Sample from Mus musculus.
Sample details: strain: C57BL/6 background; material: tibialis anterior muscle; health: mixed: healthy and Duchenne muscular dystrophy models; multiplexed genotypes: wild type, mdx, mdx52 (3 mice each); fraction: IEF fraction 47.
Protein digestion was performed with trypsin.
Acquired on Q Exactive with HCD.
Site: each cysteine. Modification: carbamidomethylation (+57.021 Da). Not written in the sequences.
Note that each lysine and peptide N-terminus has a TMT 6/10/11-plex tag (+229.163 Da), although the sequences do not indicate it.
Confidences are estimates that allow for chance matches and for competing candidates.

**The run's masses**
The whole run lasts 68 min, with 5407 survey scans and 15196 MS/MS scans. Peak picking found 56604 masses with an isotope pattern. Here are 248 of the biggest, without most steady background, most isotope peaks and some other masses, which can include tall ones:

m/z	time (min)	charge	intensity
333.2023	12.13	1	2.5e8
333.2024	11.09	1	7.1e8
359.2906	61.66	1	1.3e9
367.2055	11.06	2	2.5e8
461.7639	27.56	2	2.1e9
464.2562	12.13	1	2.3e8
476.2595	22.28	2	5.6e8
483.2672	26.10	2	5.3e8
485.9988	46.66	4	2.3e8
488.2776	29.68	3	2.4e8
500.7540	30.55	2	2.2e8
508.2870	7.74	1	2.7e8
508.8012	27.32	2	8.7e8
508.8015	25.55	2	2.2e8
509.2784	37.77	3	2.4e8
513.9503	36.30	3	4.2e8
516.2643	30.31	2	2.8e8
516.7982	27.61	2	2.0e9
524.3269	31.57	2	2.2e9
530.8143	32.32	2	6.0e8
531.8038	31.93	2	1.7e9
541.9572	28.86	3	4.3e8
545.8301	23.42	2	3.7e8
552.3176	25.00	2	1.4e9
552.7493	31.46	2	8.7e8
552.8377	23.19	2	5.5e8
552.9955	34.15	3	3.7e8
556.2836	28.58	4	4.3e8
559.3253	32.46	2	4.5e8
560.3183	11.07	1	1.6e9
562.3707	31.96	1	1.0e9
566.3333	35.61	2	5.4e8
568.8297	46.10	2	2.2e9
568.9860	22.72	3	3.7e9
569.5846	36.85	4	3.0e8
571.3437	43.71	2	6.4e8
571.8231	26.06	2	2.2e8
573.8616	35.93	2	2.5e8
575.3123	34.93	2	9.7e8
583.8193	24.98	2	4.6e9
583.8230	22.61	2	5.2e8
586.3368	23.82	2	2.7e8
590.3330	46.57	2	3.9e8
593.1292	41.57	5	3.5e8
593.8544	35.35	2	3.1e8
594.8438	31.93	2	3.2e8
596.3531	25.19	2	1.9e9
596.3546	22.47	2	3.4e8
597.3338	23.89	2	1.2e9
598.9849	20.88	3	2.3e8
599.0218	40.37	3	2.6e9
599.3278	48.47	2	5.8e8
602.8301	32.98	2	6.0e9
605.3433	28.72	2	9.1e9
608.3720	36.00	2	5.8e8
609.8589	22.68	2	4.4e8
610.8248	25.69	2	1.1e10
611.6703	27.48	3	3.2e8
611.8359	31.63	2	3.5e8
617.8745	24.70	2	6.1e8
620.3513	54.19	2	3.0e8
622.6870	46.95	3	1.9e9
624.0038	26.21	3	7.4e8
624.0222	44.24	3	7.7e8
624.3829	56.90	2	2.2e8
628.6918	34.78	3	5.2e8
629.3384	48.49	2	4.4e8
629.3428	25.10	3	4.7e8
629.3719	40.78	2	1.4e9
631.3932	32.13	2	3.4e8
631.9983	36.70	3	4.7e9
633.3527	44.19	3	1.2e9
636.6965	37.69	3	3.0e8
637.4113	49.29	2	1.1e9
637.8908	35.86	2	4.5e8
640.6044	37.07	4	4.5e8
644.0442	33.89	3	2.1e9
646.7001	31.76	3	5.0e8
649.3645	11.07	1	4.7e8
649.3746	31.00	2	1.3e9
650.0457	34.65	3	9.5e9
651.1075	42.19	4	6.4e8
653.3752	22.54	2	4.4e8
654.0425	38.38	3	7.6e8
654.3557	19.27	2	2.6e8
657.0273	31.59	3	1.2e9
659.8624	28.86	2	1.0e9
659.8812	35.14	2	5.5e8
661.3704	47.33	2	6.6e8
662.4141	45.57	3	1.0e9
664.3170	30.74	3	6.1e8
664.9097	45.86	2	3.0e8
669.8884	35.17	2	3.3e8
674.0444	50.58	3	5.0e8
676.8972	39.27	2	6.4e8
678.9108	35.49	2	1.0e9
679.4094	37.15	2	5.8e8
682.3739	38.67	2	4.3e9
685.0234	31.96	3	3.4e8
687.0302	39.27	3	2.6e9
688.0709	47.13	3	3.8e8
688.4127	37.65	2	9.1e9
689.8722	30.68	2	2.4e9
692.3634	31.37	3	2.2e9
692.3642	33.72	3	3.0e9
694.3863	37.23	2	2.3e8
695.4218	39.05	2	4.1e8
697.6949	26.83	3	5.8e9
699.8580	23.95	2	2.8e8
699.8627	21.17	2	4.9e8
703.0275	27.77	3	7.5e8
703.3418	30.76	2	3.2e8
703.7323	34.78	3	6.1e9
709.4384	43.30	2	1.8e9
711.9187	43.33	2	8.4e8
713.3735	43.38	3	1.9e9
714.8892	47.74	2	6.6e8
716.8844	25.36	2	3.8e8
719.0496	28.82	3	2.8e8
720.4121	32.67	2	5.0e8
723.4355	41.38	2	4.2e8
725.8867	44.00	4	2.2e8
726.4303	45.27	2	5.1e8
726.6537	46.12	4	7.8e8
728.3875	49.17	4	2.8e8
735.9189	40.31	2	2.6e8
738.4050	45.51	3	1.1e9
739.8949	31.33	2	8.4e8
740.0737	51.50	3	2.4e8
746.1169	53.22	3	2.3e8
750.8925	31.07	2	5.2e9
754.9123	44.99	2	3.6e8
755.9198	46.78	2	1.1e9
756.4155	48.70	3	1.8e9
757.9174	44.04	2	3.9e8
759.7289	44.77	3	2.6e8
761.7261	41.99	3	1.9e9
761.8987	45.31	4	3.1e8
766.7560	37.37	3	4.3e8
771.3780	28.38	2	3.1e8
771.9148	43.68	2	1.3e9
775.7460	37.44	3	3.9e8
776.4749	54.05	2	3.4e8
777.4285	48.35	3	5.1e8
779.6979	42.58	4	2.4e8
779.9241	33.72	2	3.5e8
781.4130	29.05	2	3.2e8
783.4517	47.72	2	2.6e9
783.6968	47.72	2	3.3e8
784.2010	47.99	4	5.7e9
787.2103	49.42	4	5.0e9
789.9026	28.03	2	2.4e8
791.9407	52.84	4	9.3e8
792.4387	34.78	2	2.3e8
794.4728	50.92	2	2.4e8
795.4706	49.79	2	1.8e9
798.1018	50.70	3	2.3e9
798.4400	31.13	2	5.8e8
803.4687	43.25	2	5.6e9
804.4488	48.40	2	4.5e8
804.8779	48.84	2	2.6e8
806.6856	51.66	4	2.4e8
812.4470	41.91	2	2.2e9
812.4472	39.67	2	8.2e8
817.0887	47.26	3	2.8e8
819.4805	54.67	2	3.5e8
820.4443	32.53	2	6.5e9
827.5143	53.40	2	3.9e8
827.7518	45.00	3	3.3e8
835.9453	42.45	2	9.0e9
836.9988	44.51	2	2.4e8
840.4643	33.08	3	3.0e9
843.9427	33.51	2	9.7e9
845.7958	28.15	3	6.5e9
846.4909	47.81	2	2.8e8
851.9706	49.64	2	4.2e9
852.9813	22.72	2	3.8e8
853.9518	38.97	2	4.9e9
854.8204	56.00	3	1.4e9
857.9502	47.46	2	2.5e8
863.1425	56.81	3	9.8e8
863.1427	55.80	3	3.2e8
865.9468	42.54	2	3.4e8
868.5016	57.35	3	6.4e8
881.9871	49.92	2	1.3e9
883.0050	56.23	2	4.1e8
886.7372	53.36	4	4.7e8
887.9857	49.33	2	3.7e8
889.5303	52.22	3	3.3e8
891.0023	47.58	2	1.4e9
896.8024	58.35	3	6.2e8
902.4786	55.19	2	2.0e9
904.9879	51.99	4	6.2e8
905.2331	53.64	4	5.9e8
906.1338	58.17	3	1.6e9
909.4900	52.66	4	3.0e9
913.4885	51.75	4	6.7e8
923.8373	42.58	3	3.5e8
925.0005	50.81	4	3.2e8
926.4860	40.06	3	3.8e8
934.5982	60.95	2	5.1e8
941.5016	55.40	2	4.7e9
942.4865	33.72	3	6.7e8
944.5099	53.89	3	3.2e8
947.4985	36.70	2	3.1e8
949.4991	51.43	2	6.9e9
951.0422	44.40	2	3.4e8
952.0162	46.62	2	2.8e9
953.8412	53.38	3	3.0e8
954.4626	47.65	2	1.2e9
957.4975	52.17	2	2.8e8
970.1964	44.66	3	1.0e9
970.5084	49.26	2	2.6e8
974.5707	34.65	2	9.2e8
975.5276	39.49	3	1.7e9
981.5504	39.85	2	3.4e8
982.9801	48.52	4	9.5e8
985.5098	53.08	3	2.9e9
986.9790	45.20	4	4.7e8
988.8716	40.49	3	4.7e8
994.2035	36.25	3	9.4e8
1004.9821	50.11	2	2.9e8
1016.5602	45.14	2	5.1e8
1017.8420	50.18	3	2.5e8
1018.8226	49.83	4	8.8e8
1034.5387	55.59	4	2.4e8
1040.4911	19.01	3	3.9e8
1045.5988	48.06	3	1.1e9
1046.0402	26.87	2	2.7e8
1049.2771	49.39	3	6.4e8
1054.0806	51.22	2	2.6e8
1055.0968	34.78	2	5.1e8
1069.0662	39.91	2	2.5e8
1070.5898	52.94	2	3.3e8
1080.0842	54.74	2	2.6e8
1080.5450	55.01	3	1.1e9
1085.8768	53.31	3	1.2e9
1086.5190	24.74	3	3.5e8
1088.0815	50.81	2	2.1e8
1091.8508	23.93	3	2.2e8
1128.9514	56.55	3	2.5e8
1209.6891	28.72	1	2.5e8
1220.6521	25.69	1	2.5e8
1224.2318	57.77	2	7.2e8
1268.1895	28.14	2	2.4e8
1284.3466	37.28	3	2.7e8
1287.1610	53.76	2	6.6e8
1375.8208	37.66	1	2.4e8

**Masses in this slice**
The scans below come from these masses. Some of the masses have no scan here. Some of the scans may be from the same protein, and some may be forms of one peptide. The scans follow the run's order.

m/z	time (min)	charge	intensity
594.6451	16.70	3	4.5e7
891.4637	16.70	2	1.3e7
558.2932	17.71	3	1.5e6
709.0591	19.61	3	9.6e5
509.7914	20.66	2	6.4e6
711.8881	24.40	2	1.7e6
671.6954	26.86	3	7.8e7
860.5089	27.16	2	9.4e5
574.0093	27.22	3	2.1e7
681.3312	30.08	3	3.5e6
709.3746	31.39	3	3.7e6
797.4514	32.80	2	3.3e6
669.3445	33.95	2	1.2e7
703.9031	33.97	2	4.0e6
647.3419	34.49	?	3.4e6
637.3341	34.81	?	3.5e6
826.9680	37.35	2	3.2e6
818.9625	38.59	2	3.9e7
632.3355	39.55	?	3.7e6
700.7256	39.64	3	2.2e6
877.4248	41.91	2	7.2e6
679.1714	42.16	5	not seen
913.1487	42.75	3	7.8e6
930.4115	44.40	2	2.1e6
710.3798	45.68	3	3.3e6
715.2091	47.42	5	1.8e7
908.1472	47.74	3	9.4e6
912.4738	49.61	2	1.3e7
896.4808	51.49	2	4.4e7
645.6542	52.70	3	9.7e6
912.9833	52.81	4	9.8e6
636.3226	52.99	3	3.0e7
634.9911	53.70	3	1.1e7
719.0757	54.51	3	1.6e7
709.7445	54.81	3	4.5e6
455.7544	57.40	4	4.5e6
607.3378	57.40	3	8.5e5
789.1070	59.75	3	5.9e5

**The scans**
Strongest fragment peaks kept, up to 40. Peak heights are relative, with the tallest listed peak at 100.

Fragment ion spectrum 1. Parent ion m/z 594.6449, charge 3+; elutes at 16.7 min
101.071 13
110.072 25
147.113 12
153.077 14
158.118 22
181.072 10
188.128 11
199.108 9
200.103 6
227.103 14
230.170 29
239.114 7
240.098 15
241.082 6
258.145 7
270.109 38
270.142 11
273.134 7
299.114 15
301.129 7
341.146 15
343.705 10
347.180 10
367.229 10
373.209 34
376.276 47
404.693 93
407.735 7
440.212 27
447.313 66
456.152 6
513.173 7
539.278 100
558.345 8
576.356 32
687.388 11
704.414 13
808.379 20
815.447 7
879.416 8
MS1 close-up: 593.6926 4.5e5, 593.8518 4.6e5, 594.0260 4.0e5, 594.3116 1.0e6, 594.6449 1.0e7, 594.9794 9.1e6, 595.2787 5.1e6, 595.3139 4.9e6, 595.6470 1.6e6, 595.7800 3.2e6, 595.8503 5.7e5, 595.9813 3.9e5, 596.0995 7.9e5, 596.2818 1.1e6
Peptide call: HGDPGDAAQQEAK (0.99)
Source protein: Programmed cell death protein 5 (Pdcd5, P56812)
Peak annotations:
- 376.276: y1
- 447.313: y2
- 576.356: y3
- 704.414: y4
- 367.229: b1
- 539.278: b3
- 270.142: b3++
- 347.180: b5++
- 808.379: b6
- 404.693: b6++
- 879.416: b7
- 440.212: b7++
- 558.345: y3-H2O
- 687.388: y4-NH3
- 343.705: y4-H2O++
- 815.447: y5-NH3
- 407.735: y5-H2O++
- 200.103: AQ internal
- 270.109: GDP internal
- 341.146: PGDA internal
- 101.071: immonium Q
- 110.072: immonium H
- 230.170: tag ion

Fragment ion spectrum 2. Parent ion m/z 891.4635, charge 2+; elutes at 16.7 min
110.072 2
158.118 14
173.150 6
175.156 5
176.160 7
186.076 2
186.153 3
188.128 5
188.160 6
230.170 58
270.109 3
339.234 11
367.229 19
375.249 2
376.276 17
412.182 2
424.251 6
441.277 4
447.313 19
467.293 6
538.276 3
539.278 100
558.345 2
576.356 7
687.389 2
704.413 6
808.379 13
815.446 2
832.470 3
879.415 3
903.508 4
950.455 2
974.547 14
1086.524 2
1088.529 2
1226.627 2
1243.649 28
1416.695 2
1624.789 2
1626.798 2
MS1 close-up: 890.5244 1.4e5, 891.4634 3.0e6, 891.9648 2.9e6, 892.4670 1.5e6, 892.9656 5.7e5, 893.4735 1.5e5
Same neutral mass as scan 1, in a different charge state and at about the same time. Shared peaks include scan 1's b1, b3, b6, b7, y1, y2, y3 and y4.
Peptide call: HGDPGDAAQQEAK (0.99)
Source protein: Programmed cell death protein 5 (Pdcd5, P56812)
Peak annotations:
- 376.276: y1
- 447.313: y2
- 576.356: y3
- 704.413: y4
- 832.470: y5
- 903.508: y6
- 974.547: y7
- 1243.649: y10
- 367.229: b1
- 424.251: b2
- 539.278: b3
- 808.379: b6
- 879.415: b7
- 950.455: b8
- 558.345: y3-H2O
- 687.389: y4-NH3
- 815.446: y5-NH3
- 1226.627: y10-NH3
- 339.234: a1
- 270.109: GDP internal
- 412.182: PGDAA internal
- 110.072: immonium H
- 230.170: tag ion

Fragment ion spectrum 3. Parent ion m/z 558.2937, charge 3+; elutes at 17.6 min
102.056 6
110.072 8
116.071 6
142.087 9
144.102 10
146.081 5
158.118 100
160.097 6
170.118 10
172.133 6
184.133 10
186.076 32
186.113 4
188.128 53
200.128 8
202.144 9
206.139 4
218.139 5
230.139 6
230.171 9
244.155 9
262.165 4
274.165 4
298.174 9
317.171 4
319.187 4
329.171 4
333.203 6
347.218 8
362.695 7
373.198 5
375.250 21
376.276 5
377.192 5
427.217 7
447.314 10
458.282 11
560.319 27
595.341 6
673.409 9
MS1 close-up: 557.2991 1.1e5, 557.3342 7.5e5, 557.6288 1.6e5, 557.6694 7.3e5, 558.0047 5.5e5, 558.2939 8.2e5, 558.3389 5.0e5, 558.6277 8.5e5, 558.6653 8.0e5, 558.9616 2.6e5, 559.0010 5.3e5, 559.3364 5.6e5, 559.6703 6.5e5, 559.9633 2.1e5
Peptide call: VEHEEM[Oxidation]PEAK (0.99)
Source protein: Protein Njmu-R1 (Q9CYI0)
Peak annotations:
- 376.276: y1
- 447.314: y2
- 673.409: y4
- 458.282: b2
- 595.341: b3
- 298.174: b3++
- 362.695: b4++
- 427.217: b5++
- 102.056: immonium E
- 110.072: immonium H
- 230.171: tag ion

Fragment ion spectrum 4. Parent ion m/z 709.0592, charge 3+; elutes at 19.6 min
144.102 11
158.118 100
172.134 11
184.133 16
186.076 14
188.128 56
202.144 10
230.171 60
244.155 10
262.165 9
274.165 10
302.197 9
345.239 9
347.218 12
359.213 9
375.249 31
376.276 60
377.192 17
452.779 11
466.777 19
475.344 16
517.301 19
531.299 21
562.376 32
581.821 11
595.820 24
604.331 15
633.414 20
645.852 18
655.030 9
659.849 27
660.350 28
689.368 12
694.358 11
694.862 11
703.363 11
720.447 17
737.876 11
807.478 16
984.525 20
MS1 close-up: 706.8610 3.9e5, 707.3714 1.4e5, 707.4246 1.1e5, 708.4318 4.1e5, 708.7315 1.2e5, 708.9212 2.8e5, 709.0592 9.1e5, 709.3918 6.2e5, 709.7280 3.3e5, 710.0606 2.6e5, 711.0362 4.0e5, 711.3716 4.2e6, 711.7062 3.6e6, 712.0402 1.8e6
Peptide call: EKSEEEQSSASVK (0.99)
Source protein: Heterogeneous nuclear ribonucleoproteins C1/C2 (Hnrnpc, Q9Z204)
Peak annotations:
- 376.276: y1
- 475.344: y2
- 562.376: y3
- 633.414: y4
- 720.447: y5
- 807.478: y6
- 359.213: b1
- 466.777: b4++
- 531.299: b5++
- 595.820: b6++
- 659.849: b7++
- 703.363: b8++
- 694.358: b8-H2O++
- 737.876: b9-H2O++
- 230.171: tag ion
- 660.350: b7++ isotope
- 694.862: b8-H2O++ isotope

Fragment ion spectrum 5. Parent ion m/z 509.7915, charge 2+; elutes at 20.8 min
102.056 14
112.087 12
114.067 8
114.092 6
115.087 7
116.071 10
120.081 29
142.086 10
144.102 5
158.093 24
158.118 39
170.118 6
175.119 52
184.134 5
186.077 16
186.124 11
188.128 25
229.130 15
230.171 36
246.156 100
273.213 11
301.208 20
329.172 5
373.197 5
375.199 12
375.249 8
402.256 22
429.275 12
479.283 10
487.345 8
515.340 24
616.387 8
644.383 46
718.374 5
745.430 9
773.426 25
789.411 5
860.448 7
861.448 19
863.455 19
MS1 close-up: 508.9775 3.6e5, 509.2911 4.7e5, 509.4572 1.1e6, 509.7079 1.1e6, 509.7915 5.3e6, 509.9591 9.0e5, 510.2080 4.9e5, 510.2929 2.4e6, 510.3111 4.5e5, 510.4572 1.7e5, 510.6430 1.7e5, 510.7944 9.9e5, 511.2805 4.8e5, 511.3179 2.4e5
Peptide call: ATLEEAR (0.99)
Source protein: Puromycin-sensitive aminopeptidase (Npepps, Q11011)
Peak annotations:
- 175.119: y1
- 246.156: y2
- 375.199: y3
- 718.374: y6
- 301.208: b1
- 402.256: b2
- 515.340: b3
- 644.383: b4
- 773.426: b5
- 158.093: y1-NH3
- 229.130: y2-NH3
- 273.213: a1
- 487.345: a3
- 616.387: a4
- 745.430: a5
- 102.056: immonium E
- 112.087: immonium R-NH3
- 230.171: tag ion

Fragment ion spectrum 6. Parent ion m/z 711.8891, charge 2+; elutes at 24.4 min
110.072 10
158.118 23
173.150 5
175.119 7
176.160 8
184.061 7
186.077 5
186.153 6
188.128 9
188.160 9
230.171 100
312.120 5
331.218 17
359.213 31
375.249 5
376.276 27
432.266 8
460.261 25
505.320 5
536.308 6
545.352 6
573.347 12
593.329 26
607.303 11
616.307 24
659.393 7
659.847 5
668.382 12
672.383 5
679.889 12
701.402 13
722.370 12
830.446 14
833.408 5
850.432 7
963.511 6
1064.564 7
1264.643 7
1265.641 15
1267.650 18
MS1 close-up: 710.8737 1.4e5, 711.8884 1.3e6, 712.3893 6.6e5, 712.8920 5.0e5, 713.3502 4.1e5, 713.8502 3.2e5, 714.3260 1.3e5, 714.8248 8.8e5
Peptide call: ETLQEGCK (0.99)
Source protein: Tetratricopeptide repeat protein 33 (Ttc33, Q9D6K7)
Peak annotations:
- 376.276: y1
- 536.308: y2
- 593.329: y3
- 722.370: y4
- 850.432: y5
- 963.511: y6
- 1064.564: y7
- 359.213: b1
- 460.261: b2
- 573.347: b3
- 701.402: b4
- 830.446: b5
- 833.408: y5-NH3
- 331.218: a1
- 432.266: a2
- 545.352: a3
- 230.171: tag ion

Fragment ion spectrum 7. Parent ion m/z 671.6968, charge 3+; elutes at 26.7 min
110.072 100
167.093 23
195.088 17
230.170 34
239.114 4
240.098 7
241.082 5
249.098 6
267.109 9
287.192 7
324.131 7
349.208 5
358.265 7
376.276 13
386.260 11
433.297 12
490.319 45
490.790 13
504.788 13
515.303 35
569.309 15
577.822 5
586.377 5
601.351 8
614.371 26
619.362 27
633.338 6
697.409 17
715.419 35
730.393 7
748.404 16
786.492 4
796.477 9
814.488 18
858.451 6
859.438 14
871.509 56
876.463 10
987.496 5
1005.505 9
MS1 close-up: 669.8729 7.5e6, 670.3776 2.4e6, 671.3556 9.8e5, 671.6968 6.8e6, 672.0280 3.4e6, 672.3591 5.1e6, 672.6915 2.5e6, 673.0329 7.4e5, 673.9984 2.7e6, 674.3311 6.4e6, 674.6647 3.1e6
Peptide call: GVEVTVGHEQEEGGK (0.99)
Source protein: Glutamine amidotransferase-like class 1 domain-containing protein 3, mitochondrial (Gatd3, Q9D172)
Peak annotations:
- 376.276: y1
- 433.297: y2
- 490.319: y3
- 619.362: y4
- 748.404: y5
- 876.463: y6
- 1005.505: y7
- 287.192: b1
- 386.260: b2
- 515.303: b3
- 614.371: b4
- 715.419: b5
- 814.488: b6
- 871.509: b7
- 504.788: b8++
- 569.309: b9++
- 633.338: b10++
- 601.351: y4-H2O
- 730.393: y5-H2O
- 858.451: y6-H2O
- 859.438: y6-NH3
- 987.496: y7-H2O
- 697.409: b5-H2O
- 796.477: b6-H2O
- 358.265: a2
- 586.377: a4
- 786.492: a6
- 167.093: GH-CO internal
- 195.088: GH internal
- 239.114: HE-CO internal
- 249.098: HE-H2O internal
- 267.109: HE internal
- 324.131: GHE internal
- 110.072: immonium H
- 230.170: tag ion

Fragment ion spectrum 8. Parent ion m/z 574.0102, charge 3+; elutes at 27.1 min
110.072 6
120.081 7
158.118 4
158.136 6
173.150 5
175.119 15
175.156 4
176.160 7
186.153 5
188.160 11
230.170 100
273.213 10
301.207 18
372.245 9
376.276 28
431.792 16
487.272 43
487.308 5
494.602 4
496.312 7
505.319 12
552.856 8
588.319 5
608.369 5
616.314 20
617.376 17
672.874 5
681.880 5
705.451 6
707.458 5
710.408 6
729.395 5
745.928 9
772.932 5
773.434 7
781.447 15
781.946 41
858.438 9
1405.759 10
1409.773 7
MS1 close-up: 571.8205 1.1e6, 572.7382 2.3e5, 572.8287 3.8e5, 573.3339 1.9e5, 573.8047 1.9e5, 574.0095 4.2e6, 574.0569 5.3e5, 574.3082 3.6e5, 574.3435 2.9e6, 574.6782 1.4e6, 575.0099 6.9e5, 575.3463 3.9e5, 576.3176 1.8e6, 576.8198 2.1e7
Peptide call: AADEIEKEK (0.99)
Source protein: Ubiquitin thioesterase otulin (Otulin, Q3UCV8)
Peak annotations:
- 376.276: y1
- 505.319: y2
- 431.792: y3++
- 496.312: y4++
- 552.856: y5++
- 617.376: y6++
- 710.408: y8++
- 301.207: b1
- 372.245: b2
- 487.272: b3
- 616.314: b4
- 729.395: b5
- 858.438: b6
- 672.874: b8++
- 487.308: y2-H2O
- 608.369: y6-H2O++
- 273.213: a1
- 588.319: a4
- 230.170: tag ion

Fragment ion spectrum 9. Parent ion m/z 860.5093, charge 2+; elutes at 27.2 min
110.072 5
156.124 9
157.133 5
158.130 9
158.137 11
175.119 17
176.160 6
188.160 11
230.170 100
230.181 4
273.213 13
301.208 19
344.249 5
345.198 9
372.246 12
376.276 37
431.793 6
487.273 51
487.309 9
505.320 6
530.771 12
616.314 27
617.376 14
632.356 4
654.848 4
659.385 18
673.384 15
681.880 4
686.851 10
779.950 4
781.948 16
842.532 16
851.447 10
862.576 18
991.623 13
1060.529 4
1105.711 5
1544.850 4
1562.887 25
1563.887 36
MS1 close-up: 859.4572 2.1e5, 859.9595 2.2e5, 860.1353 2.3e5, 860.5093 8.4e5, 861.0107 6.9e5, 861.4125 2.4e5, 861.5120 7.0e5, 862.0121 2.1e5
The same neutral mass as scan 8, in a different charge state and at about the same time. Shared peaks include scan 8's b1, b2, b3, b4, y1, y2 and y6++.
Peptide call: AADEIEKEK (0.99)
Source protein: Ubiquitin thioesterase otulin (Otulin, Q3UCV8)
Peak annotations:
- 376.276: y1
- 505.320: y2
- 862.576: y3
- 991.623: y4
- 617.376: y6++
- 301.208: b1
- 372.246: b2
- 487.273: b3
- 616.314: b4
- 487.309: y2-H2O
- 273.213: a1
- 344.249: a2
- 230.170: tag ion

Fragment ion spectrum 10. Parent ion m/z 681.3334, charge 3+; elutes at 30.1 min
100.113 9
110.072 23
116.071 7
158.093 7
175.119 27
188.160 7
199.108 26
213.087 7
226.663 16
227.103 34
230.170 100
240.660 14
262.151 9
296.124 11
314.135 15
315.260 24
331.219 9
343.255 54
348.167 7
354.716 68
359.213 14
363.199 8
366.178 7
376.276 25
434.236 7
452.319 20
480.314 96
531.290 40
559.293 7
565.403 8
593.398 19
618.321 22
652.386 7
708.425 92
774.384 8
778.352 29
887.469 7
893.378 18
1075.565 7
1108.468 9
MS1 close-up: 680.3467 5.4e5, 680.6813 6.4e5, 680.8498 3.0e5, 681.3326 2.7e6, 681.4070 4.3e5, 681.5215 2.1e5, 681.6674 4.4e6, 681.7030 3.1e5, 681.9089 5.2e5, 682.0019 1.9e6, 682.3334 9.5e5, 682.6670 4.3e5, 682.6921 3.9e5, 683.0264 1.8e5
Peptide call: IHIDPESQDCSPATSR (0.99)
Source protein: PDZ and LIM domain protein 4 (Pdlim4, P70271)
Peak annotations:
- 175.119: y1
- 262.151: y2
- 363.199: y3
- 434.236: y4
- 531.290: y5
- 618.321: y6
- 778.352: y7
- 893.378: y8
- 1108.468: y10
- 343.255: b1
- 480.314: b2
- 240.660: b2++
- 593.398: b3
- 708.425: b4
- 354.716: b4++
- 158.093: y1-NH3
- 315.260: a1
- 452.319: a2
- 565.403: a3
- 199.108: PE-CO internal
- 213.087: DP internal
- 227.103: PE internal
- 296.124: PES-H2O internal
- 314.135: PES internal
- 366.178: HID internal
- 110.072: immonium H
- 230.170: tag ion

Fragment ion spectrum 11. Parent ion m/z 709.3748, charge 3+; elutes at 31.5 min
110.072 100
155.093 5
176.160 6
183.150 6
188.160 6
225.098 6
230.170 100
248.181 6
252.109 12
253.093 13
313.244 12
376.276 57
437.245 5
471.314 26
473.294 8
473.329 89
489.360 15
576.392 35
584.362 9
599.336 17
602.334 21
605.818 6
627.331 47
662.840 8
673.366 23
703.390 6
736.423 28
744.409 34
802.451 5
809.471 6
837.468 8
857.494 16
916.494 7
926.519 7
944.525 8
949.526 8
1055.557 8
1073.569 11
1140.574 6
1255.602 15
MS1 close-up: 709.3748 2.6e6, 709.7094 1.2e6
Peptide call: SGVEAALSEHNEAEPK (0.99)
Source protein: ubiquitinyl hydrolase 1 (Usp28, Q8BZ53)
Peak annotations:
- 376.276: y1
- 473.329: y2
- 802.451: y5
- 916.494: y6
- 473.294: b3
- 602.334: b4
- 673.366: b5
- 744.409: b6
- 857.494: b7
- 944.525: b8
- 1073.569: b9
- 605.818: b10++
- 662.840: b11++
- 584.362: y3-H2O
- 926.519: b8-H2O
- 1055.557: b9-H2O
- 252.109: HN internal
- 110.072: immonium H
- 230.170: tag ion

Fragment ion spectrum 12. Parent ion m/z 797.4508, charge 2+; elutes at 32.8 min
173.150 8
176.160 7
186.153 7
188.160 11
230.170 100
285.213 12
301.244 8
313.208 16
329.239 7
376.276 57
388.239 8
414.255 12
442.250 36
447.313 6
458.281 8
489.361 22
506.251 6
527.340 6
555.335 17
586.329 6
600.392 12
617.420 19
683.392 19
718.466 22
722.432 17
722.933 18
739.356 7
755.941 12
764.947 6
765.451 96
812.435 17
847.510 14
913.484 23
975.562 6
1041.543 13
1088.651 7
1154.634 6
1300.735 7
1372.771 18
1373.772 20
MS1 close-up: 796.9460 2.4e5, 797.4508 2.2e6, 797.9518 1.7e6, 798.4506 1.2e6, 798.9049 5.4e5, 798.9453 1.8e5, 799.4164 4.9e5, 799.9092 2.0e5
Peptide call: M[Oxidation]ELQETQLK (0.75)
Peak annotations:
- 376.276: y1
- 489.361: y2
- 617.420: y3
- 718.466: y4
- 847.510: y5
- 975.562: y6
- 1088.651: y7
- 506.251: b2
- 600.392: y3-NH3
- 442.250: b2-CH4SO
- 555.335: b3-CH4SO
- 683.392: b4-CH4SO
- 812.435: b5-CH4SO
- 913.484: b6-CH4SO
- 1041.543: b7-CH4SO
- 1154.634: b8-CH4SO
- 765.451: precursor-CH4SO++
- 230.170: tag ion

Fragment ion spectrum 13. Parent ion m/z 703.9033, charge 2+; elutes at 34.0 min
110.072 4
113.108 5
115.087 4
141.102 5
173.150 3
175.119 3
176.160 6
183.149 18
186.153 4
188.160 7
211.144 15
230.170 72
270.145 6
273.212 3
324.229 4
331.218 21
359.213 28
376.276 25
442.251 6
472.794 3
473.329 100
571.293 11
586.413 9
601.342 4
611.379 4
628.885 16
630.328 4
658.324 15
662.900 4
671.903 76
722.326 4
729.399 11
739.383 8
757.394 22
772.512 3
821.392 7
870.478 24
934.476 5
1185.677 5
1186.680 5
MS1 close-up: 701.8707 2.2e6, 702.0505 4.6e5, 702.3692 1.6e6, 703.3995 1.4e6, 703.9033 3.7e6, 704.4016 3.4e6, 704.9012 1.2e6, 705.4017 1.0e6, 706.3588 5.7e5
Peptide call: EM[Oxidation]ESVIPK (0.99)
Source protein: Oxysterol-binding protein-related protein 1 (Osbpl1a, Q91XL9)
Peak annotations:
- 376.276: y1
- 473.329: y2
- 586.413: y3
- 772.512: y5
- 359.213: b1
- 722.326: b4
- 821.392: b5
- 934.476: b6
- 442.251: b2-CH4SO
- 571.293: b3-CH4SO
- 658.324: b4-CH4SO
- 757.394: b5-CH4SO
- 870.478: b6-CH4SO
- 331.218: a1
- 671.903: precursor-CH4SO++
- 230.170: tag ion

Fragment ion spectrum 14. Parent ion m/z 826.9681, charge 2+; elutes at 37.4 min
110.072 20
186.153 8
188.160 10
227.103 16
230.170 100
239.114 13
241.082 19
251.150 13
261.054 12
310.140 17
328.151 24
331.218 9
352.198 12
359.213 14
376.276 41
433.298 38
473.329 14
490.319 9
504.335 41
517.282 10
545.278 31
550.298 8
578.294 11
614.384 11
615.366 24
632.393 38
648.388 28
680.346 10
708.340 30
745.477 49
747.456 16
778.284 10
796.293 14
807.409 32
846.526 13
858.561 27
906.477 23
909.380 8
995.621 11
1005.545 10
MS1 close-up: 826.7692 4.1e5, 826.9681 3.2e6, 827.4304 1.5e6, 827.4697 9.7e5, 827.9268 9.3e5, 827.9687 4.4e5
Peptide call: EGEYVVVGTNK (0.99)
Source protein: Kinesin family member 13B (Kif13b, A0A286YCV9)
Peak annotations:
- 376.276: y1
- 490.319: y2
- 648.388: y4
- 747.456: y5
- 846.526: y6
- 359.213: b1
- 545.278: b3
- 708.340: b4
- 807.409: b5
- 906.477: b6
- 1005.545: b7
- 331.218: a1
- 517.282: a3
- 680.346: a4
- 230.170: tag ion

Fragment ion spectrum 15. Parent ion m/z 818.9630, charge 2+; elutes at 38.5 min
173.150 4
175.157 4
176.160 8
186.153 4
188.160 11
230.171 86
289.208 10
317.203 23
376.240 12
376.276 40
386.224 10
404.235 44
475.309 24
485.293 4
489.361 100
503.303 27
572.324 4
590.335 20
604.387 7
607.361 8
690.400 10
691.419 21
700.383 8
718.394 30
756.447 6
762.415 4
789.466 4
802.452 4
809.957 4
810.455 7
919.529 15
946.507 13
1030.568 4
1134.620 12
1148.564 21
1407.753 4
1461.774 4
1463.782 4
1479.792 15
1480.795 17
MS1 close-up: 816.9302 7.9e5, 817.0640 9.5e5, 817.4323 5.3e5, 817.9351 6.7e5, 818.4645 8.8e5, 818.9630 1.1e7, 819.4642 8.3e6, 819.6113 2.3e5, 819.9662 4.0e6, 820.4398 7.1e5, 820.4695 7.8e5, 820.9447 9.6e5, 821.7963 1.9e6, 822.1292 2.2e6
Peptide call: SSVSQVESDLK (0.99)
Source protein: Cytoskeleton-associated protein 4 (Ckap4, Q8BMK4)
Peak annotations:
- 376.276: y1
- 489.361: y2
- 604.387: y3
- 691.419: y4
- 919.529: y6
- 1134.620: y8
- 317.203: b1
- 404.235: b2
- 503.303: b3
- 590.335: b4
- 718.394: b5
- 946.507: b7
- 1148.564: b9
- 802.452: y5-H2O
- 1030.568: y7-NH3
- 386.224: b2-H2O
- 485.293: b3-H2O
- 572.324: b4-H2O
- 700.383: b5-H2O
- 289.208: a1
- 376.240: a2
- 475.309: a3
- 690.400: a5
- 809.957: precursor-H2O++
- 810.455: precursor-NH3++
- 230.171: tag ion

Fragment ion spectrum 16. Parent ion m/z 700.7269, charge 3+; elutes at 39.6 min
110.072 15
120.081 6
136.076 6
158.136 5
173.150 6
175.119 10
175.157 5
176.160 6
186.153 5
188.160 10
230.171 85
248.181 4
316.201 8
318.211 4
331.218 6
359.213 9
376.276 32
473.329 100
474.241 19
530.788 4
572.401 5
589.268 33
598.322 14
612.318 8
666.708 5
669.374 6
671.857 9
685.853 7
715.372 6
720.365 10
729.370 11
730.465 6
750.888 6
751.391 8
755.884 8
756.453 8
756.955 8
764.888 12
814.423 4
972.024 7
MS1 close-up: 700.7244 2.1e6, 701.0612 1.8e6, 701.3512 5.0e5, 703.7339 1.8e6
Peptide call: EDDGKGYFSAVPK (0.99)
Source protein: Rab GTPase-activating protein 1 (Rabgap1, A2AWA9)
Peak annotations:
- 376.276: y1
- 473.329: y2
- 572.401: y3
- 730.465: y5
- 756.453: y10++
- 359.213: b1
- 474.241: b2
- 589.268: b3
- 530.788: b6++
- 612.318: b7++
- 685.853: b8++
- 729.370: b9++
- 764.888: b10++
- 814.423: b11++
- 720.365: b9-H2O++
- 755.884: b10-H2O++
- 331.218: a1
- 120.081: immonium F
- 136.076: immonium Y
- 230.171: tag ion
- 756.955: y10++ isotope

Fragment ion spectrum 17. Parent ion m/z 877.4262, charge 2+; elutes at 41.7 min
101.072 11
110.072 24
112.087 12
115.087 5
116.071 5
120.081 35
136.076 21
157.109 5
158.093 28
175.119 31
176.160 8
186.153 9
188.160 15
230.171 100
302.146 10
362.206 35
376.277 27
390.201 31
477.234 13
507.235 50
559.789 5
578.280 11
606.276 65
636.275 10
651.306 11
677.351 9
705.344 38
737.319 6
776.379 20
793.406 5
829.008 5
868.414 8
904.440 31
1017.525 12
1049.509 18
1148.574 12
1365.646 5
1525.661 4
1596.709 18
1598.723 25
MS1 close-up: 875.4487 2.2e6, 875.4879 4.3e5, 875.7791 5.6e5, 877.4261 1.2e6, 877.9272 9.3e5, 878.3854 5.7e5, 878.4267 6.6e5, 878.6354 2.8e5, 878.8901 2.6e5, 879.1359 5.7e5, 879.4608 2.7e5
Peptide call: CSEVAQLTEGMSGR (0.99)
Source protein: ATPase family AAA domain-containing protein 3A (Atad3a, Q925I1)
Peak annotations:
- 175.119: y1
- 507.235: y5
- 636.275: y6
- 737.319: y7
- 1049.509: y10
- 1148.574: y11
- 390.201: b1
- 477.234: b2
- 606.276: b3
- 705.344: b4
- 776.379: b5
- 904.440: b6
- 1017.525: b7
- 157.109: y1-H2O
- 158.093: y1-NH3
- 302.146: y3-NH3
- 362.206: a1
- 578.280: a3
- 677.351: a4
- 868.414: precursor-H2O++
- 101.072: immonium Q
- 112.087: immonium R-NH3
- 230.171: tag ion

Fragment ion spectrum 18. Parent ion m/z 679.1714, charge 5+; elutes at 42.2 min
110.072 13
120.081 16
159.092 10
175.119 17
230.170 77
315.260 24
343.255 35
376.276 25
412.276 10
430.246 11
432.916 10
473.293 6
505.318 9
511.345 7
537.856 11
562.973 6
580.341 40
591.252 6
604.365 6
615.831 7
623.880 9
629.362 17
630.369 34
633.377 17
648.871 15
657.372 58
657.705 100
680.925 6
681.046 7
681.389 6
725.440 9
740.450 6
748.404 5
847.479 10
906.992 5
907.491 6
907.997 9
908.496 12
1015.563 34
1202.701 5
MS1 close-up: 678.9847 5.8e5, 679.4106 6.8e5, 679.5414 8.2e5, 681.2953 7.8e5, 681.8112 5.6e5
Peptide call: EQTKVDHFWGLDDDGDLKGGNK as its M+1 isotope (0.90)
Source protein: SUN domain-containing protein 1 (Sun1, Q9D666)
Peak annotations:
- 376.276: y1
- 604.365: y4
- 537.856: y6++
- 623.880: y8++
- 681.389: y9++
- 473.293: b4++
- 580.341: b6++
- 648.871: b7++
- 432.916: b7+++
- 562.973: b10+++
- 110.072: immonium H
- 120.081: immonium F
- 159.092: immonium W
- 230.170: tag ion

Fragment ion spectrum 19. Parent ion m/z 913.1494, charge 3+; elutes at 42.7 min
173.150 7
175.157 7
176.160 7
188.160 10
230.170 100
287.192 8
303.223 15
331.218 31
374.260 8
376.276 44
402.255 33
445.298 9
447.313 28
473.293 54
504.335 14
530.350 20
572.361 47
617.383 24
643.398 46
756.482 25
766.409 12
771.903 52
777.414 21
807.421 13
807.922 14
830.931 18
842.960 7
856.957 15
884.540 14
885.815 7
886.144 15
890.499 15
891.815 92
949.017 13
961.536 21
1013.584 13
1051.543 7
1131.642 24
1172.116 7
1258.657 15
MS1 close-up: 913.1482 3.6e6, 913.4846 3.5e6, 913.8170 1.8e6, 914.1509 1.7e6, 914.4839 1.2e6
Peptide call: TAAVALQEEREDAVALCSM[Oxidation]AK (0.99)
Source protein: Isobutyryl-CoA dehydrogenase, mitochondrial (Acad8, Q9D7B6)
Peak annotations:
- 376.276: y1
- 447.313: y2
- 331.218: b1
- 402.255: b2
- 473.293: b3
- 572.361: b4
- 643.398: b5
- 756.482: b6
- 884.540: b7
- 1013.584: b8
- 771.903: b12++
- 807.421: b13++
- 856.957: b14++
- 949.017: b16++
- 530.350: y3-CH4SO
- 617.383: y4-CH4SO
- 777.414: y5-CH4SO
- 890.499: y6-CH4SO
- 961.536: y7-CH4SO
- 1131.642: y9-CH4SO
- 303.223: a1
- 374.260: a2
- 445.298: a3
- 891.815: precursor-CH4SO+++
- 230.170: tag ion
- 807.922: b13++ isotope

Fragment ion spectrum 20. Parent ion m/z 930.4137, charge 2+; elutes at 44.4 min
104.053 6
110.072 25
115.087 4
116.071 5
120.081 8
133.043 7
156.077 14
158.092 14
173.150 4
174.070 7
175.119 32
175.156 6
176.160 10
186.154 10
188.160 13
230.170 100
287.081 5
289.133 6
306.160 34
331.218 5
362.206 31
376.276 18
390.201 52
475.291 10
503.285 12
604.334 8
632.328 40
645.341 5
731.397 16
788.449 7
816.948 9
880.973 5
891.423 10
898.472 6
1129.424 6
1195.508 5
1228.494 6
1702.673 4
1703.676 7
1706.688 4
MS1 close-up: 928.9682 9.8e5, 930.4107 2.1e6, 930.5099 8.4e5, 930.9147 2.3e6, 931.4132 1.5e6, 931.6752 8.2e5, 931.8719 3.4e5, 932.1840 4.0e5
Peptide call: CIEVCCGSVMEMR (0.99)
Source protein: Sodium/potassium-transporting ATPase subunit alpha-1 (Atp1a1, Q8VDN2)
Peak annotations:
- 175.119: y1
- 306.160: y2
- 1129.424: y9
- 1228.494: y10
- 390.201: b1
- 503.285: b2
- 632.328: b3
- 731.397: b4
- 891.423: b5
- 1195.508: b8
- 158.092: y1-NH3
- 289.133: y2-NH3
- 362.206: a1
- 475.291: a2
- 604.334: a3
- 104.053: immonium M
- 133.043: immonium C(cam)
- 230.170: tag ion

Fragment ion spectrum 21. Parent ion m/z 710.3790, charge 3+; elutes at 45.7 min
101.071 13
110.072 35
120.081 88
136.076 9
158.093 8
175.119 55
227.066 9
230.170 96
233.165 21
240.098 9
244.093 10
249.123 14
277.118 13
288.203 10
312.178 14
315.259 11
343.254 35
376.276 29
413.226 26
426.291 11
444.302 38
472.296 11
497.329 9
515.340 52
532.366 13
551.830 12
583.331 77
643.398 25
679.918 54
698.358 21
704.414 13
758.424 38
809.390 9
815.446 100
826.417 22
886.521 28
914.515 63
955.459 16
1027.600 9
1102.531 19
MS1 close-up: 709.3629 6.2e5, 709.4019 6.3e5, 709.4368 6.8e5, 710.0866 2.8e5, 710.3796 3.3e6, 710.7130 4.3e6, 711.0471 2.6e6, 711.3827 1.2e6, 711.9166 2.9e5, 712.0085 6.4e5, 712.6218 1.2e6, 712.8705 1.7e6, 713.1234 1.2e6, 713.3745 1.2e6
Peptide call: LTAQDGVIFEQDGLTHR (0.99)
Source protein: Immunoglobulin-like and fibronectin type III domain-containing protein 1 (Igfn1, Q3KNY0)
Peak annotations:
- 175.119: y1
- 312.178: y2
- 413.226: y3
- 583.331: y5
- 698.358: y6
- 826.417: y7
- 955.459: y8
- 1102.531: y9
- 343.254: b1
- 444.302: b2
- 515.340: b3
- 643.398: b4
- 758.424: b5
- 815.446: b6
- 914.515: b7
- 1027.600: b8
- 158.093: y1-NH3
- 809.390: y7-NH3
- 426.291: b2-H2O
- 497.329: b3-H2O
- 315.259: a1
- 886.521: a7
- 244.093: QD internal
- 249.123: FE-CO internal
- 277.118: FE internal
- 101.071: immonium Q
- 110.072: immonium H
- 120.081: immonium F
- 230.170: tag ion

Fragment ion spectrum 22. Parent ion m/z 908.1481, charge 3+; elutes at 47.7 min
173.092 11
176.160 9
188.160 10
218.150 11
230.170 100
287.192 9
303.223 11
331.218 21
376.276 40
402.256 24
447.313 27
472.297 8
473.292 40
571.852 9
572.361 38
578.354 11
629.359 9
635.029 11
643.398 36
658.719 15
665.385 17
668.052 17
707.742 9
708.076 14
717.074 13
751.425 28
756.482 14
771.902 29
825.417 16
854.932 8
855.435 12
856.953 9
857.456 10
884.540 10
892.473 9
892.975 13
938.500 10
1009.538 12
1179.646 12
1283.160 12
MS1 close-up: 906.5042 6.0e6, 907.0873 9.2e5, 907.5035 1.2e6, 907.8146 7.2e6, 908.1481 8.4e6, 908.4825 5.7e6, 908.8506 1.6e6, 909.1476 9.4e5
Peptide call: TAAVALQEEREDAVALCSMAK as its M+1 isotope (0.99)
Source protein: Isobutyryl-CoA dehydrogenase, mitochondrial (Acad8, Q9D7B6)
Peak annotations:
- 376.276: y1
- 447.313: y2
- 578.354: y3
- 665.385: y4
- 825.417: y5
- 938.500: y6
- 1009.538: y7
- 1179.646: y9
- 854.932: y13++
- 331.218: b1
- 402.256: b2
- 473.292: b3
- 572.361: b4
- 643.398: b5
- 756.482: b6
- 884.540: b7
- 771.902: b12++
- 856.953: b14++
- 892.473: b15++
- 303.223: a1
- 230.170: tag ion
- 855.435: y13++ isotope
- 857.456: b14++ isotope
- 892.975: b15++ isotope

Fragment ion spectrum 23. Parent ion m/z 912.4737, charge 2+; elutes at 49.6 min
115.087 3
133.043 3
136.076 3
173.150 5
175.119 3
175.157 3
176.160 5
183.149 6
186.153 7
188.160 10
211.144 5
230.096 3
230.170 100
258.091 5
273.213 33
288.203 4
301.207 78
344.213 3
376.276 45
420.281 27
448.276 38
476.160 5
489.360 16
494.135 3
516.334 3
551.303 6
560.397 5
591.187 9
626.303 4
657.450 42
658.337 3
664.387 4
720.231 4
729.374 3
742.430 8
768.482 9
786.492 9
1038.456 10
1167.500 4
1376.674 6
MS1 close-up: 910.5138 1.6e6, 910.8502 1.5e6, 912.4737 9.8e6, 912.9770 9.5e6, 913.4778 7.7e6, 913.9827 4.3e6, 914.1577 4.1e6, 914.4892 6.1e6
Peptide call: AFPCW[Dioxidation]DEPAIK (0.85)
Source protein: Puromycin-sensitive aminopeptidase (Npepps, Q11011)
Peak annotations:
- 376.276: y1
- 489.360: y2
- 560.397: y3
- 657.450: y4
- 786.492: y5
- 1376.674: y9
- 301.207: b1
- 448.276: b2
- 1038.456: b6
- 1167.500: b7
- 768.482: y5-H2O
- 273.213: a1
- 420.281: a2
- 230.096: PC-CO internal
- 258.091: PC internal
- 476.160: PCW[Dioxidation] internal
- 494.135: CW[Dioxidation]D internal
- 591.187: PCW[Dioxidation]D internal
- 720.231: PCW[Dioxidation]DE internal
- 133.043: immonium C(cam)
- 230.170: tag ion

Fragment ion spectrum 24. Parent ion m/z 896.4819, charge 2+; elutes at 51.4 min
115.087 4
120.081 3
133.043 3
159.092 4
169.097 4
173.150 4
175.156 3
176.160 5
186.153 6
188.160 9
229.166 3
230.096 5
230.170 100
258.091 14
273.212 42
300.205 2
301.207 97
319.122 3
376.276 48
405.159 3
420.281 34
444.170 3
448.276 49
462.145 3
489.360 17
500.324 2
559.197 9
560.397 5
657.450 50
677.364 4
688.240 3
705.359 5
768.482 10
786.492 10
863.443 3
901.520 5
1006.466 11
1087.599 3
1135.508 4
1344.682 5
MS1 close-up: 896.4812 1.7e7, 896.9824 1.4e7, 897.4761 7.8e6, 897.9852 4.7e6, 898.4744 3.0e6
Relative to scan 23, the neutral mass is about 31.98 Da lighter. The peaks in common include that scan's b1, b2, y1, y2, y3, y4 and y5. Shifted by that mass: scan 23's b6 to 1006.466, b7 to 1135.508, y9 to 1344.682.
Peptide call: AFPCWDEPAIK (0.99)
Source protein: Puromycin-sensitive aminopeptidase (Npepps, Q11011)
Peak annotations:
- 376.276: y1
- 489.360: y2
- 560.397: y3
- 657.450: y4
- 786.492: y5
- 901.520: y6
- 1087.599: y7
- 1344.682: y9
- 301.207: b1
- 448.276: b2
- 705.359: b4
- 1006.466: b6
- 1135.508: b7
- 768.482: y5-H2O
- 273.212: a1
- 420.281: a2
- 677.364: a4
- 169.097: PA internal
- 230.096: PC-CO internal
- 258.091: PC internal
- 405.159: FPC internal
- 444.170: PCW internal
- 462.145: CWD internal
- 559.197: PCWD internal
- 688.240: PCWDE internal
- 120.081: immonium F
- 133.043: immonium C(cam)
- 159.092: immonium W
- 230.170: tag ion

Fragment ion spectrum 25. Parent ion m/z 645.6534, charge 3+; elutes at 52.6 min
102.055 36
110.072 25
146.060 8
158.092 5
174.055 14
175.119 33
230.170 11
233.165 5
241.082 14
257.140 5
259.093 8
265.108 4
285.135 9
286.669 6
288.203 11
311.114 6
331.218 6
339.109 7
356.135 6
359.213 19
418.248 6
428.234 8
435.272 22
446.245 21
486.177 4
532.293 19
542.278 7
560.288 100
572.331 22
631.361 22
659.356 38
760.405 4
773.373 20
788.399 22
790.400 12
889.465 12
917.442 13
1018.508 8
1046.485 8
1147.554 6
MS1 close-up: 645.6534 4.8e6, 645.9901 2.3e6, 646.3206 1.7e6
Peptide call: ESNVEEEVW[Dioxidation]HFLR (0.90)
Source protein: Inorganic pyrophosphatase 2, mitochondrial (Ppa2, Q91VM9)
Peak annotations:
- 175.119: y1
- 288.203: y2
- 435.272: y3
- 572.331: y4
- 286.669: y4++
- 790.400: y5
- 889.465: y6
- 1018.508: y7
- 1147.554: y8
- 359.213: b1
- 446.245: b2
- 560.288: b3
- 659.356: b4
- 788.399: b5
- 917.442: b6
- 1046.485: b7
- 158.092: y1-NH3
- 773.373: y5-NH3
- 428.234: b2-H2O
- 542.278: b3-H2O
- 331.218: a1
- 418.248: a2
- 532.293: a3
- 631.361: a4
- 760.405: a5
- 241.082: EE-H2O internal
- 257.140: HF-CO internal
- 259.093: EE internal
- 285.135: HF internal
- 356.135: W[Dioxidation]H internal
- 102.055: immonium E
- 110.072: immonium H
- 230.170: tag ion

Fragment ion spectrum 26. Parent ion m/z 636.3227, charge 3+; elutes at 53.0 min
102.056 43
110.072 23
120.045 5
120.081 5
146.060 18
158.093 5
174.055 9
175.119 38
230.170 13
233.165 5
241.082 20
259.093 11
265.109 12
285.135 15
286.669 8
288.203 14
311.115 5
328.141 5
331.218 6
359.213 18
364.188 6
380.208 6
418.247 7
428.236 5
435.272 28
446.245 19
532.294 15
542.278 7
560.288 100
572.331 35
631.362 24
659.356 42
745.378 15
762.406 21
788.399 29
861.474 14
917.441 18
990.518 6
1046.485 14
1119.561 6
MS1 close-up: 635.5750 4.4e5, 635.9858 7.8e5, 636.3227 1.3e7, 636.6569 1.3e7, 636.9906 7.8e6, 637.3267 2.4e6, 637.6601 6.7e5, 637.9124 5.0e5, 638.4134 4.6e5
Relative to scan 25, the neutral mass is about 27.99 Da lighter. The peaks in common include scan 25's b5, b6, b7, y1, y2, y3, y4 and y4++. Moved by the same mass: that scan's y5 to 762.406, y6 to 861.474, y7 to 990.518, y8 to 1119.561.
Peptide call: ESNVEEEVW[Trp->Kynurenin]HFLR (0.90)
Source protein: Inorganic pyrophosphatase 2, mitochondrial (Ppa2, Q91VM9)
Peak annotations:
- 175.119: y1
- 288.203: y2
- 435.272: y3
- 572.331: y4
- 286.669: y4++
- 762.406: y5
- 861.474: y6
- 990.518: y7
- 1119.561: y8
- 359.213: b1
- 446.245: b2
- 560.288: b3
- 659.356: b4
- 788.399: b5
- 917.441: b6
- 1046.485: b7
- 158.093: y1-NH3
- 745.378: y5-NH3
- 428.236: b2-H2O
- 542.278: b3-H2O
- 331.218: a1
- 418.247: a2
- 532.294: a3
- 631.362: a4
- 241.082: EE-H2O internal
- 259.093: EE internal
- 285.135: HF internal
- 328.141: W[Trp->Kynurenin]H internal
- 102.056: immonium E
- 110.072: immonium H
- 120.081: immonium F
- 230.170: tag ion

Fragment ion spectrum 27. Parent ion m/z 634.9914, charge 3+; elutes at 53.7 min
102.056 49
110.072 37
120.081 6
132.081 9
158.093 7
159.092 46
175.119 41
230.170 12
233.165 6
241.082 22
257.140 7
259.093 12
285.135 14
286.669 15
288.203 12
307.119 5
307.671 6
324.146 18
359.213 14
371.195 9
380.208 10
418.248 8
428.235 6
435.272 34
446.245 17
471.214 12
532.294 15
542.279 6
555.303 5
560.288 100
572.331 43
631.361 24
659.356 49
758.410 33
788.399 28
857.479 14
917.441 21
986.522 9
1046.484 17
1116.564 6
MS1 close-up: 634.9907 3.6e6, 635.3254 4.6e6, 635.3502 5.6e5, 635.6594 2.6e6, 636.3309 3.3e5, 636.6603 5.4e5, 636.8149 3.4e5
Compared with scan 26, the neutral mass is about 3.99 Da lighter. The peaks in common include that scan's b5, b6, b7, y1, y2, y3, y4 and y4++. Shifted by that mass: that scan's y5 to 758.410, y6 to 857.479, y7 to 986.522.
Peptide call: ESNVEEEVWHFLR (0.99)
Source protein: Inorganic pyrophosphatase 2, mitochondrial (Ppa2, Q91VM9)
Peak annotations:
- 175.119: y1
- 288.203: y2
- 435.272: y3
- 572.331: y4
- 286.669: y4++
- 758.410: y5
- 857.479: y6
- 986.522: y7
- 359.213: b1
- 446.245: b2
- 560.288: b3
- 659.356: b4
- 788.399: b5
- 917.441: b6
- 1046.484: b7
- 158.093: y1-NH3
- 555.303: y4-NH3
- 371.195: y5-NH3++
- 428.235: b2-H2O
- 542.279: b3-H2O
- 418.248: a2
- 532.294: a3
- 631.361: a4
- 241.082: EE-H2O internal
- 257.140: HF-CO internal
- 259.093: EE internal
- 285.135: HF internal
- 324.146: WH internal
- 471.214: WHF internal
- 102.056: immonium E
- 110.072: immonium H
- 120.081: immonium F
- 159.092: immonium W
- 230.170: tag ion

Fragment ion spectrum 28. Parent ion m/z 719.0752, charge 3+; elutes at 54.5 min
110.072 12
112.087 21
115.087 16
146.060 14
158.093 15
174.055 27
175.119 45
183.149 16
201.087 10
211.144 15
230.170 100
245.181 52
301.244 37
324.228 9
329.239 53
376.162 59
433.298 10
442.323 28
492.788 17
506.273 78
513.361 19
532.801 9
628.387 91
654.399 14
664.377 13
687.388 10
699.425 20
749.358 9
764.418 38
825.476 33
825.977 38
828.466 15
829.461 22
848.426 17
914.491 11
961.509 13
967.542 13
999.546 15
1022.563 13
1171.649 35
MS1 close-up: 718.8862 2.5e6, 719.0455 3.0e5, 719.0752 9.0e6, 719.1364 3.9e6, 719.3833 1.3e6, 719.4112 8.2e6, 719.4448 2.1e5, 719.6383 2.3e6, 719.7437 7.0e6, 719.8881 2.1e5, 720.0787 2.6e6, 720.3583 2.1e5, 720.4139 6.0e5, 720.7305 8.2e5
Peptide call: VLADAERPLLVQDLW[Dioxidation]R (0.90)
Source protein: Ras-interacting protein 1 (Rasip1, Q3U0S6)
Peak annotations:
- 175.119: y1
- 506.273: y3
- 749.358: y5
- 848.426: y6
- 961.509: y7
- 1171.649: y9
- 664.377: y10++
- 764.418: y12++
- 329.239: b1
- 442.323: b2
- 513.361: b3
- 628.387: b4
- 699.425: b5
- 828.466: b6
- 492.788: b7++
- 654.399: b10++
- 825.476: b13++
- 158.093: y1-NH3
- 376.162: y2-NH3
- 967.542: b7-NH3
- 532.801: b8-NH3++
- 301.244: a1
- 183.149: PL-CO internal
- 201.087: AE internal
- 211.144: PL internal
- 324.228: PLL internal
- 112.087: immonium R-NH3
- 230.170: tag ion
- 825.977: b13++ isotope

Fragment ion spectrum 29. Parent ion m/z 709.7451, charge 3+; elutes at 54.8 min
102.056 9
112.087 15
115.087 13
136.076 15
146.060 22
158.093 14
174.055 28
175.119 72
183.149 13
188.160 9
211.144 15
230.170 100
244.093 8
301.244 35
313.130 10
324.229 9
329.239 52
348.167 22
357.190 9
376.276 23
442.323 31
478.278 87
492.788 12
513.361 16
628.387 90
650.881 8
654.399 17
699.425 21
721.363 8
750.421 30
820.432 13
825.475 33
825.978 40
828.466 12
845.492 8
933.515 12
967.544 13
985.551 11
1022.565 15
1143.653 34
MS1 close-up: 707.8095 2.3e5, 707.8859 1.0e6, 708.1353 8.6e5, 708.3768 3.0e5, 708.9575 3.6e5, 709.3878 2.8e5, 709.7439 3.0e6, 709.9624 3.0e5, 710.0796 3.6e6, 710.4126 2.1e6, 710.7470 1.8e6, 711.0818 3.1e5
Compared with scan 28, the neutral mass is about 27.99 Da lighter. The peaks in common include scan 28's b3, b4, b5, b6, b7++, b10++, b13++ and y1. Shifted by that mass: scan 28's y3 to 478.278, y5 to 721.363, y6 to 820.432, y7 to 933.515, y9 to 1143.653.
Peptide call: VLADAERPLLVQDLW[Trp->Kynurenin]R (0.90)
Source protein: Ras-interacting protein 1 (Rasip1, Q3U0S6)
Peak annotations:
- 175.119: y1
- 478.278: y3
- 721.363: y5
- 820.432: y6
- 933.515: y7
- 1143.653: y9
- 750.421: y12++
- 329.239: b1
- 442.323: b2
- 513.361: b3
- 628.387: b4
- 699.425: b5
- 828.466: b6
- 492.788: b7++
- 654.399: b10++
- 825.475: b13++
- 158.093: y1-NH3
- 348.167: y2-NH3
- 967.544: b7-NH3
- 301.244: a1
- 183.149: PL-CO internal
- 211.144: PL internal
- 244.093: QD internal
- 324.229: PLL internal
- 357.190: AER internal
- 102.056: immonium E
- 112.087: immonium R-NH3
- 230.170: tag ion
- 825.978: b13++ isotope

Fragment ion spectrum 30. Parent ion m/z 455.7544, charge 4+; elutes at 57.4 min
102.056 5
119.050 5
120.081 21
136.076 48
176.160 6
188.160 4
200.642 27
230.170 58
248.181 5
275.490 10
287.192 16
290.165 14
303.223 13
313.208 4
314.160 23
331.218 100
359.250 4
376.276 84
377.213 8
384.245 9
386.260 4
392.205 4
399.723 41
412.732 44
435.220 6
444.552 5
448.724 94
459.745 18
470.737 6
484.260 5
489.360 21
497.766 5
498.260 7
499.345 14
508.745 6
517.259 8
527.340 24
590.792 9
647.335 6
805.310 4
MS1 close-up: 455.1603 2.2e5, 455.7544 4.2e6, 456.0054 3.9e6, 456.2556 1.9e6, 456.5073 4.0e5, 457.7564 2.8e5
Peptide call: TPVLFDVYEIK plus a calcium ion in place of two protons (+37.947 Da), site not determined (0.90)
Source protein: Annexin A11 (Anxa11, P97384)
Peak annotations:
- 376.276: y1
- 489.360: y2
- 459.745: y5++
- 517.259: y6++
- 590.792: y7++
- 647.335: y8++
- 331.218: b1
- 527.340: b3
- 359.250: y1-NH3
- 508.745: y6-NH3++
- 303.223: a1
- 499.345: a3
- 120.081: immonium F
- 136.076: immonium Y
- 230.170: tag ion

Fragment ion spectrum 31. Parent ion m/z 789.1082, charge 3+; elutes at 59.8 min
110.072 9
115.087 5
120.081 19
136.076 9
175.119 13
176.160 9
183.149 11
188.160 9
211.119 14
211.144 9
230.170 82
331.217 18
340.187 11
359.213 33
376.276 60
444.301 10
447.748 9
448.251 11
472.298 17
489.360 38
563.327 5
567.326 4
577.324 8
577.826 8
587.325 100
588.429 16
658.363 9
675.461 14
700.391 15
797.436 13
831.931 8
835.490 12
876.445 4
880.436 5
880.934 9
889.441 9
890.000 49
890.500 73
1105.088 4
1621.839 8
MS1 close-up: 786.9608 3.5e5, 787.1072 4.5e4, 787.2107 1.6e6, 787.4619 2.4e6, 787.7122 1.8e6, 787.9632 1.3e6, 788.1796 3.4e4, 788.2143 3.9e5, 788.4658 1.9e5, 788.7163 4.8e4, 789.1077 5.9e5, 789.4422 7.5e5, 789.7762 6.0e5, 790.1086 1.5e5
Peptide call: ELN[Deamidated]ARPLEVFMCSVLK (0.99)
Source protein: Small COPII coat GTPase SAR1B (Sar1b, Q9CQC9)
Peak annotations:
- 376.276: y1
- 489.360: y2
- 588.429: y3
- 675.461: y4
- 835.490: y5
- 890.000: y13++
- 359.213: b1
- 472.298: b2
- 587.325: b3
- 658.363: b4
- 577.324: b8++
- 700.391: b10++
- 889.441: b13++
- 797.436: b5-NH3
- 447.748: b6-NH3++
- 880.436: b13-H2O++
- 880.934: b13-NH3++
- 331.217: a1
- 444.301: a2
- 183.149: PL-CO internal
- 211.144: PL internal
- 340.187: PLE internal
- 120.081: immonium F
- 230.170: tag ion
- 577.826: b8++ isotope
- 890.500: y13++ isotope

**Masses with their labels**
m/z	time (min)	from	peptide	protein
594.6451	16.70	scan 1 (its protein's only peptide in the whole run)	HGDPGDAAQQEAK	Pdcd5 (rests on one peptide)
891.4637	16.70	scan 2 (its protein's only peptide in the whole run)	HGDPGDAAQQEAK	Pdcd5 (rests on one peptide)
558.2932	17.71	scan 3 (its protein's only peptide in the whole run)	VEHEEM[Oxidation]PEAK	Protein Njmu-R1 (Q9CYI0) (rests on one peptide)
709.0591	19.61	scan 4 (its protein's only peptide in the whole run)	EKSEEEQSSASVK	Hnrnpc (rests on one peptide)
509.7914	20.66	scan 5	ATLEEAR	Npepps
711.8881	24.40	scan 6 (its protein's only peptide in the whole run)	ETLQEGCK	Ttc33 (rests on one peptide)
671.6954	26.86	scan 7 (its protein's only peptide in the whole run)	GVEVTVGHEQEEGGK	Gatd3 (rests on one peptide)
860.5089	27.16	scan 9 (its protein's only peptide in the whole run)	AADEIEKEK	Otulin (rests on one peptide)
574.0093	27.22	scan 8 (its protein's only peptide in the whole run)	AADEIEKEK	Otulin (rests on one peptide)
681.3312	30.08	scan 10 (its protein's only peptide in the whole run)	IHIDPESQDCSPATSR	Pdlim4 (rests on one peptide)
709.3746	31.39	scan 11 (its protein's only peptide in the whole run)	SGVEAALSEHNEAEPK	Usp28 (rests on one peptide)
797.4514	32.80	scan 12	M[Oxidation]ELQETQLK (uncertain)	-
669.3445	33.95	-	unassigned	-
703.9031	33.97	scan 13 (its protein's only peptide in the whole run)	EM[Oxidation]ESVIPK	Osbpl1a (rests on one peptide)
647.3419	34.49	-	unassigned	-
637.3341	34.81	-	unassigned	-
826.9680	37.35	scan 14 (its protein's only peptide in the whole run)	EGEYVVVGTNK	Kif13b (rests on one peptide)
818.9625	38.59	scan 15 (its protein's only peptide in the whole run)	SSVSQVESDLK	Ckap4 (rests on one peptide)
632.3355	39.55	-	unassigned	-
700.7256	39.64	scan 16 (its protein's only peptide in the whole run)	EDDGKGYFSAVPK	Rabgap1 (rests on one peptide)
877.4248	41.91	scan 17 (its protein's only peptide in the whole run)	CSEVAQLTEGMSGR	Atad3a (rests on one peptide)
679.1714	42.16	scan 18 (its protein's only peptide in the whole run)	EQTKVDHFWGLDDDGDLKGGNK as its M+1 isotope	Sun1 (rests on one peptide)
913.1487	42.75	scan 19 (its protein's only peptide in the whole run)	TAAVALQEEREDAVALCSM[Oxidation]AK	Acad8 (rests on one peptide)
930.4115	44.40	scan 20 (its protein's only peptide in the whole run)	CIEVCCGSVMEMR	Atp1a1 (rests on one peptide)
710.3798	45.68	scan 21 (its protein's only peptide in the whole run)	LTAQDGVIFEQDGLTHR	Igfn1 (rests on one peptide)
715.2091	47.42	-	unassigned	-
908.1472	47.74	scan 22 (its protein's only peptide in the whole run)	TAAVALQEEREDAVALCSMAK as its M+1 isotope	Acad8 (rests on one peptide)
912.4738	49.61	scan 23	AFPCW[Dioxidation]DEPAIK	Npepps
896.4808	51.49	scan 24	AFPCWDEPAIK	Npepps
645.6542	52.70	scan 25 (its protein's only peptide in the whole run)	ESNVEEEVW[Dioxidation]HFLR	Ppa2 (rests on one peptide)
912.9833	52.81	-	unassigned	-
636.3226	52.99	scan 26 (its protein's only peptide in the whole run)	ESNVEEEVW[Trp->Kynurenin]HFLR	Ppa2 (rests on one peptide)
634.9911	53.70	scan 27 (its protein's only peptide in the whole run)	ESNVEEEVWHFLR	Ppa2 (rests on one peptide)
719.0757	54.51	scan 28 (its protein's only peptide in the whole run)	VLADAERPLLVQDLW[Dioxidation]R	Rasip1 (rests on one peptide)
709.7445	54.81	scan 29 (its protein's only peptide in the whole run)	VLADAERPLLVQDLW[Trp->Kynurenin]R	Rasip1 (rests on one peptide)
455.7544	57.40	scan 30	TPVLFDVYEIK, carrying a calcium ion in place of two protons (+37.947 Da) at an undetermined site	Anxa11
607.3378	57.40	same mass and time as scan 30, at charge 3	TPVLFDVYEIK and a calcium ion in place of two protons (+37.947 Da), position not fixed by the fragments	Anxa11
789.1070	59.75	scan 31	ELN[Deamidated]ARPLEVFMCSVLK	Sar1b

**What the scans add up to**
- Scans 5, 23 and 24: 2 peptides of Puromycin-sensitive aminopeptidase (Npepps, Q11011). These scans cover residues 188-198 and 721-727 of its 920 residues.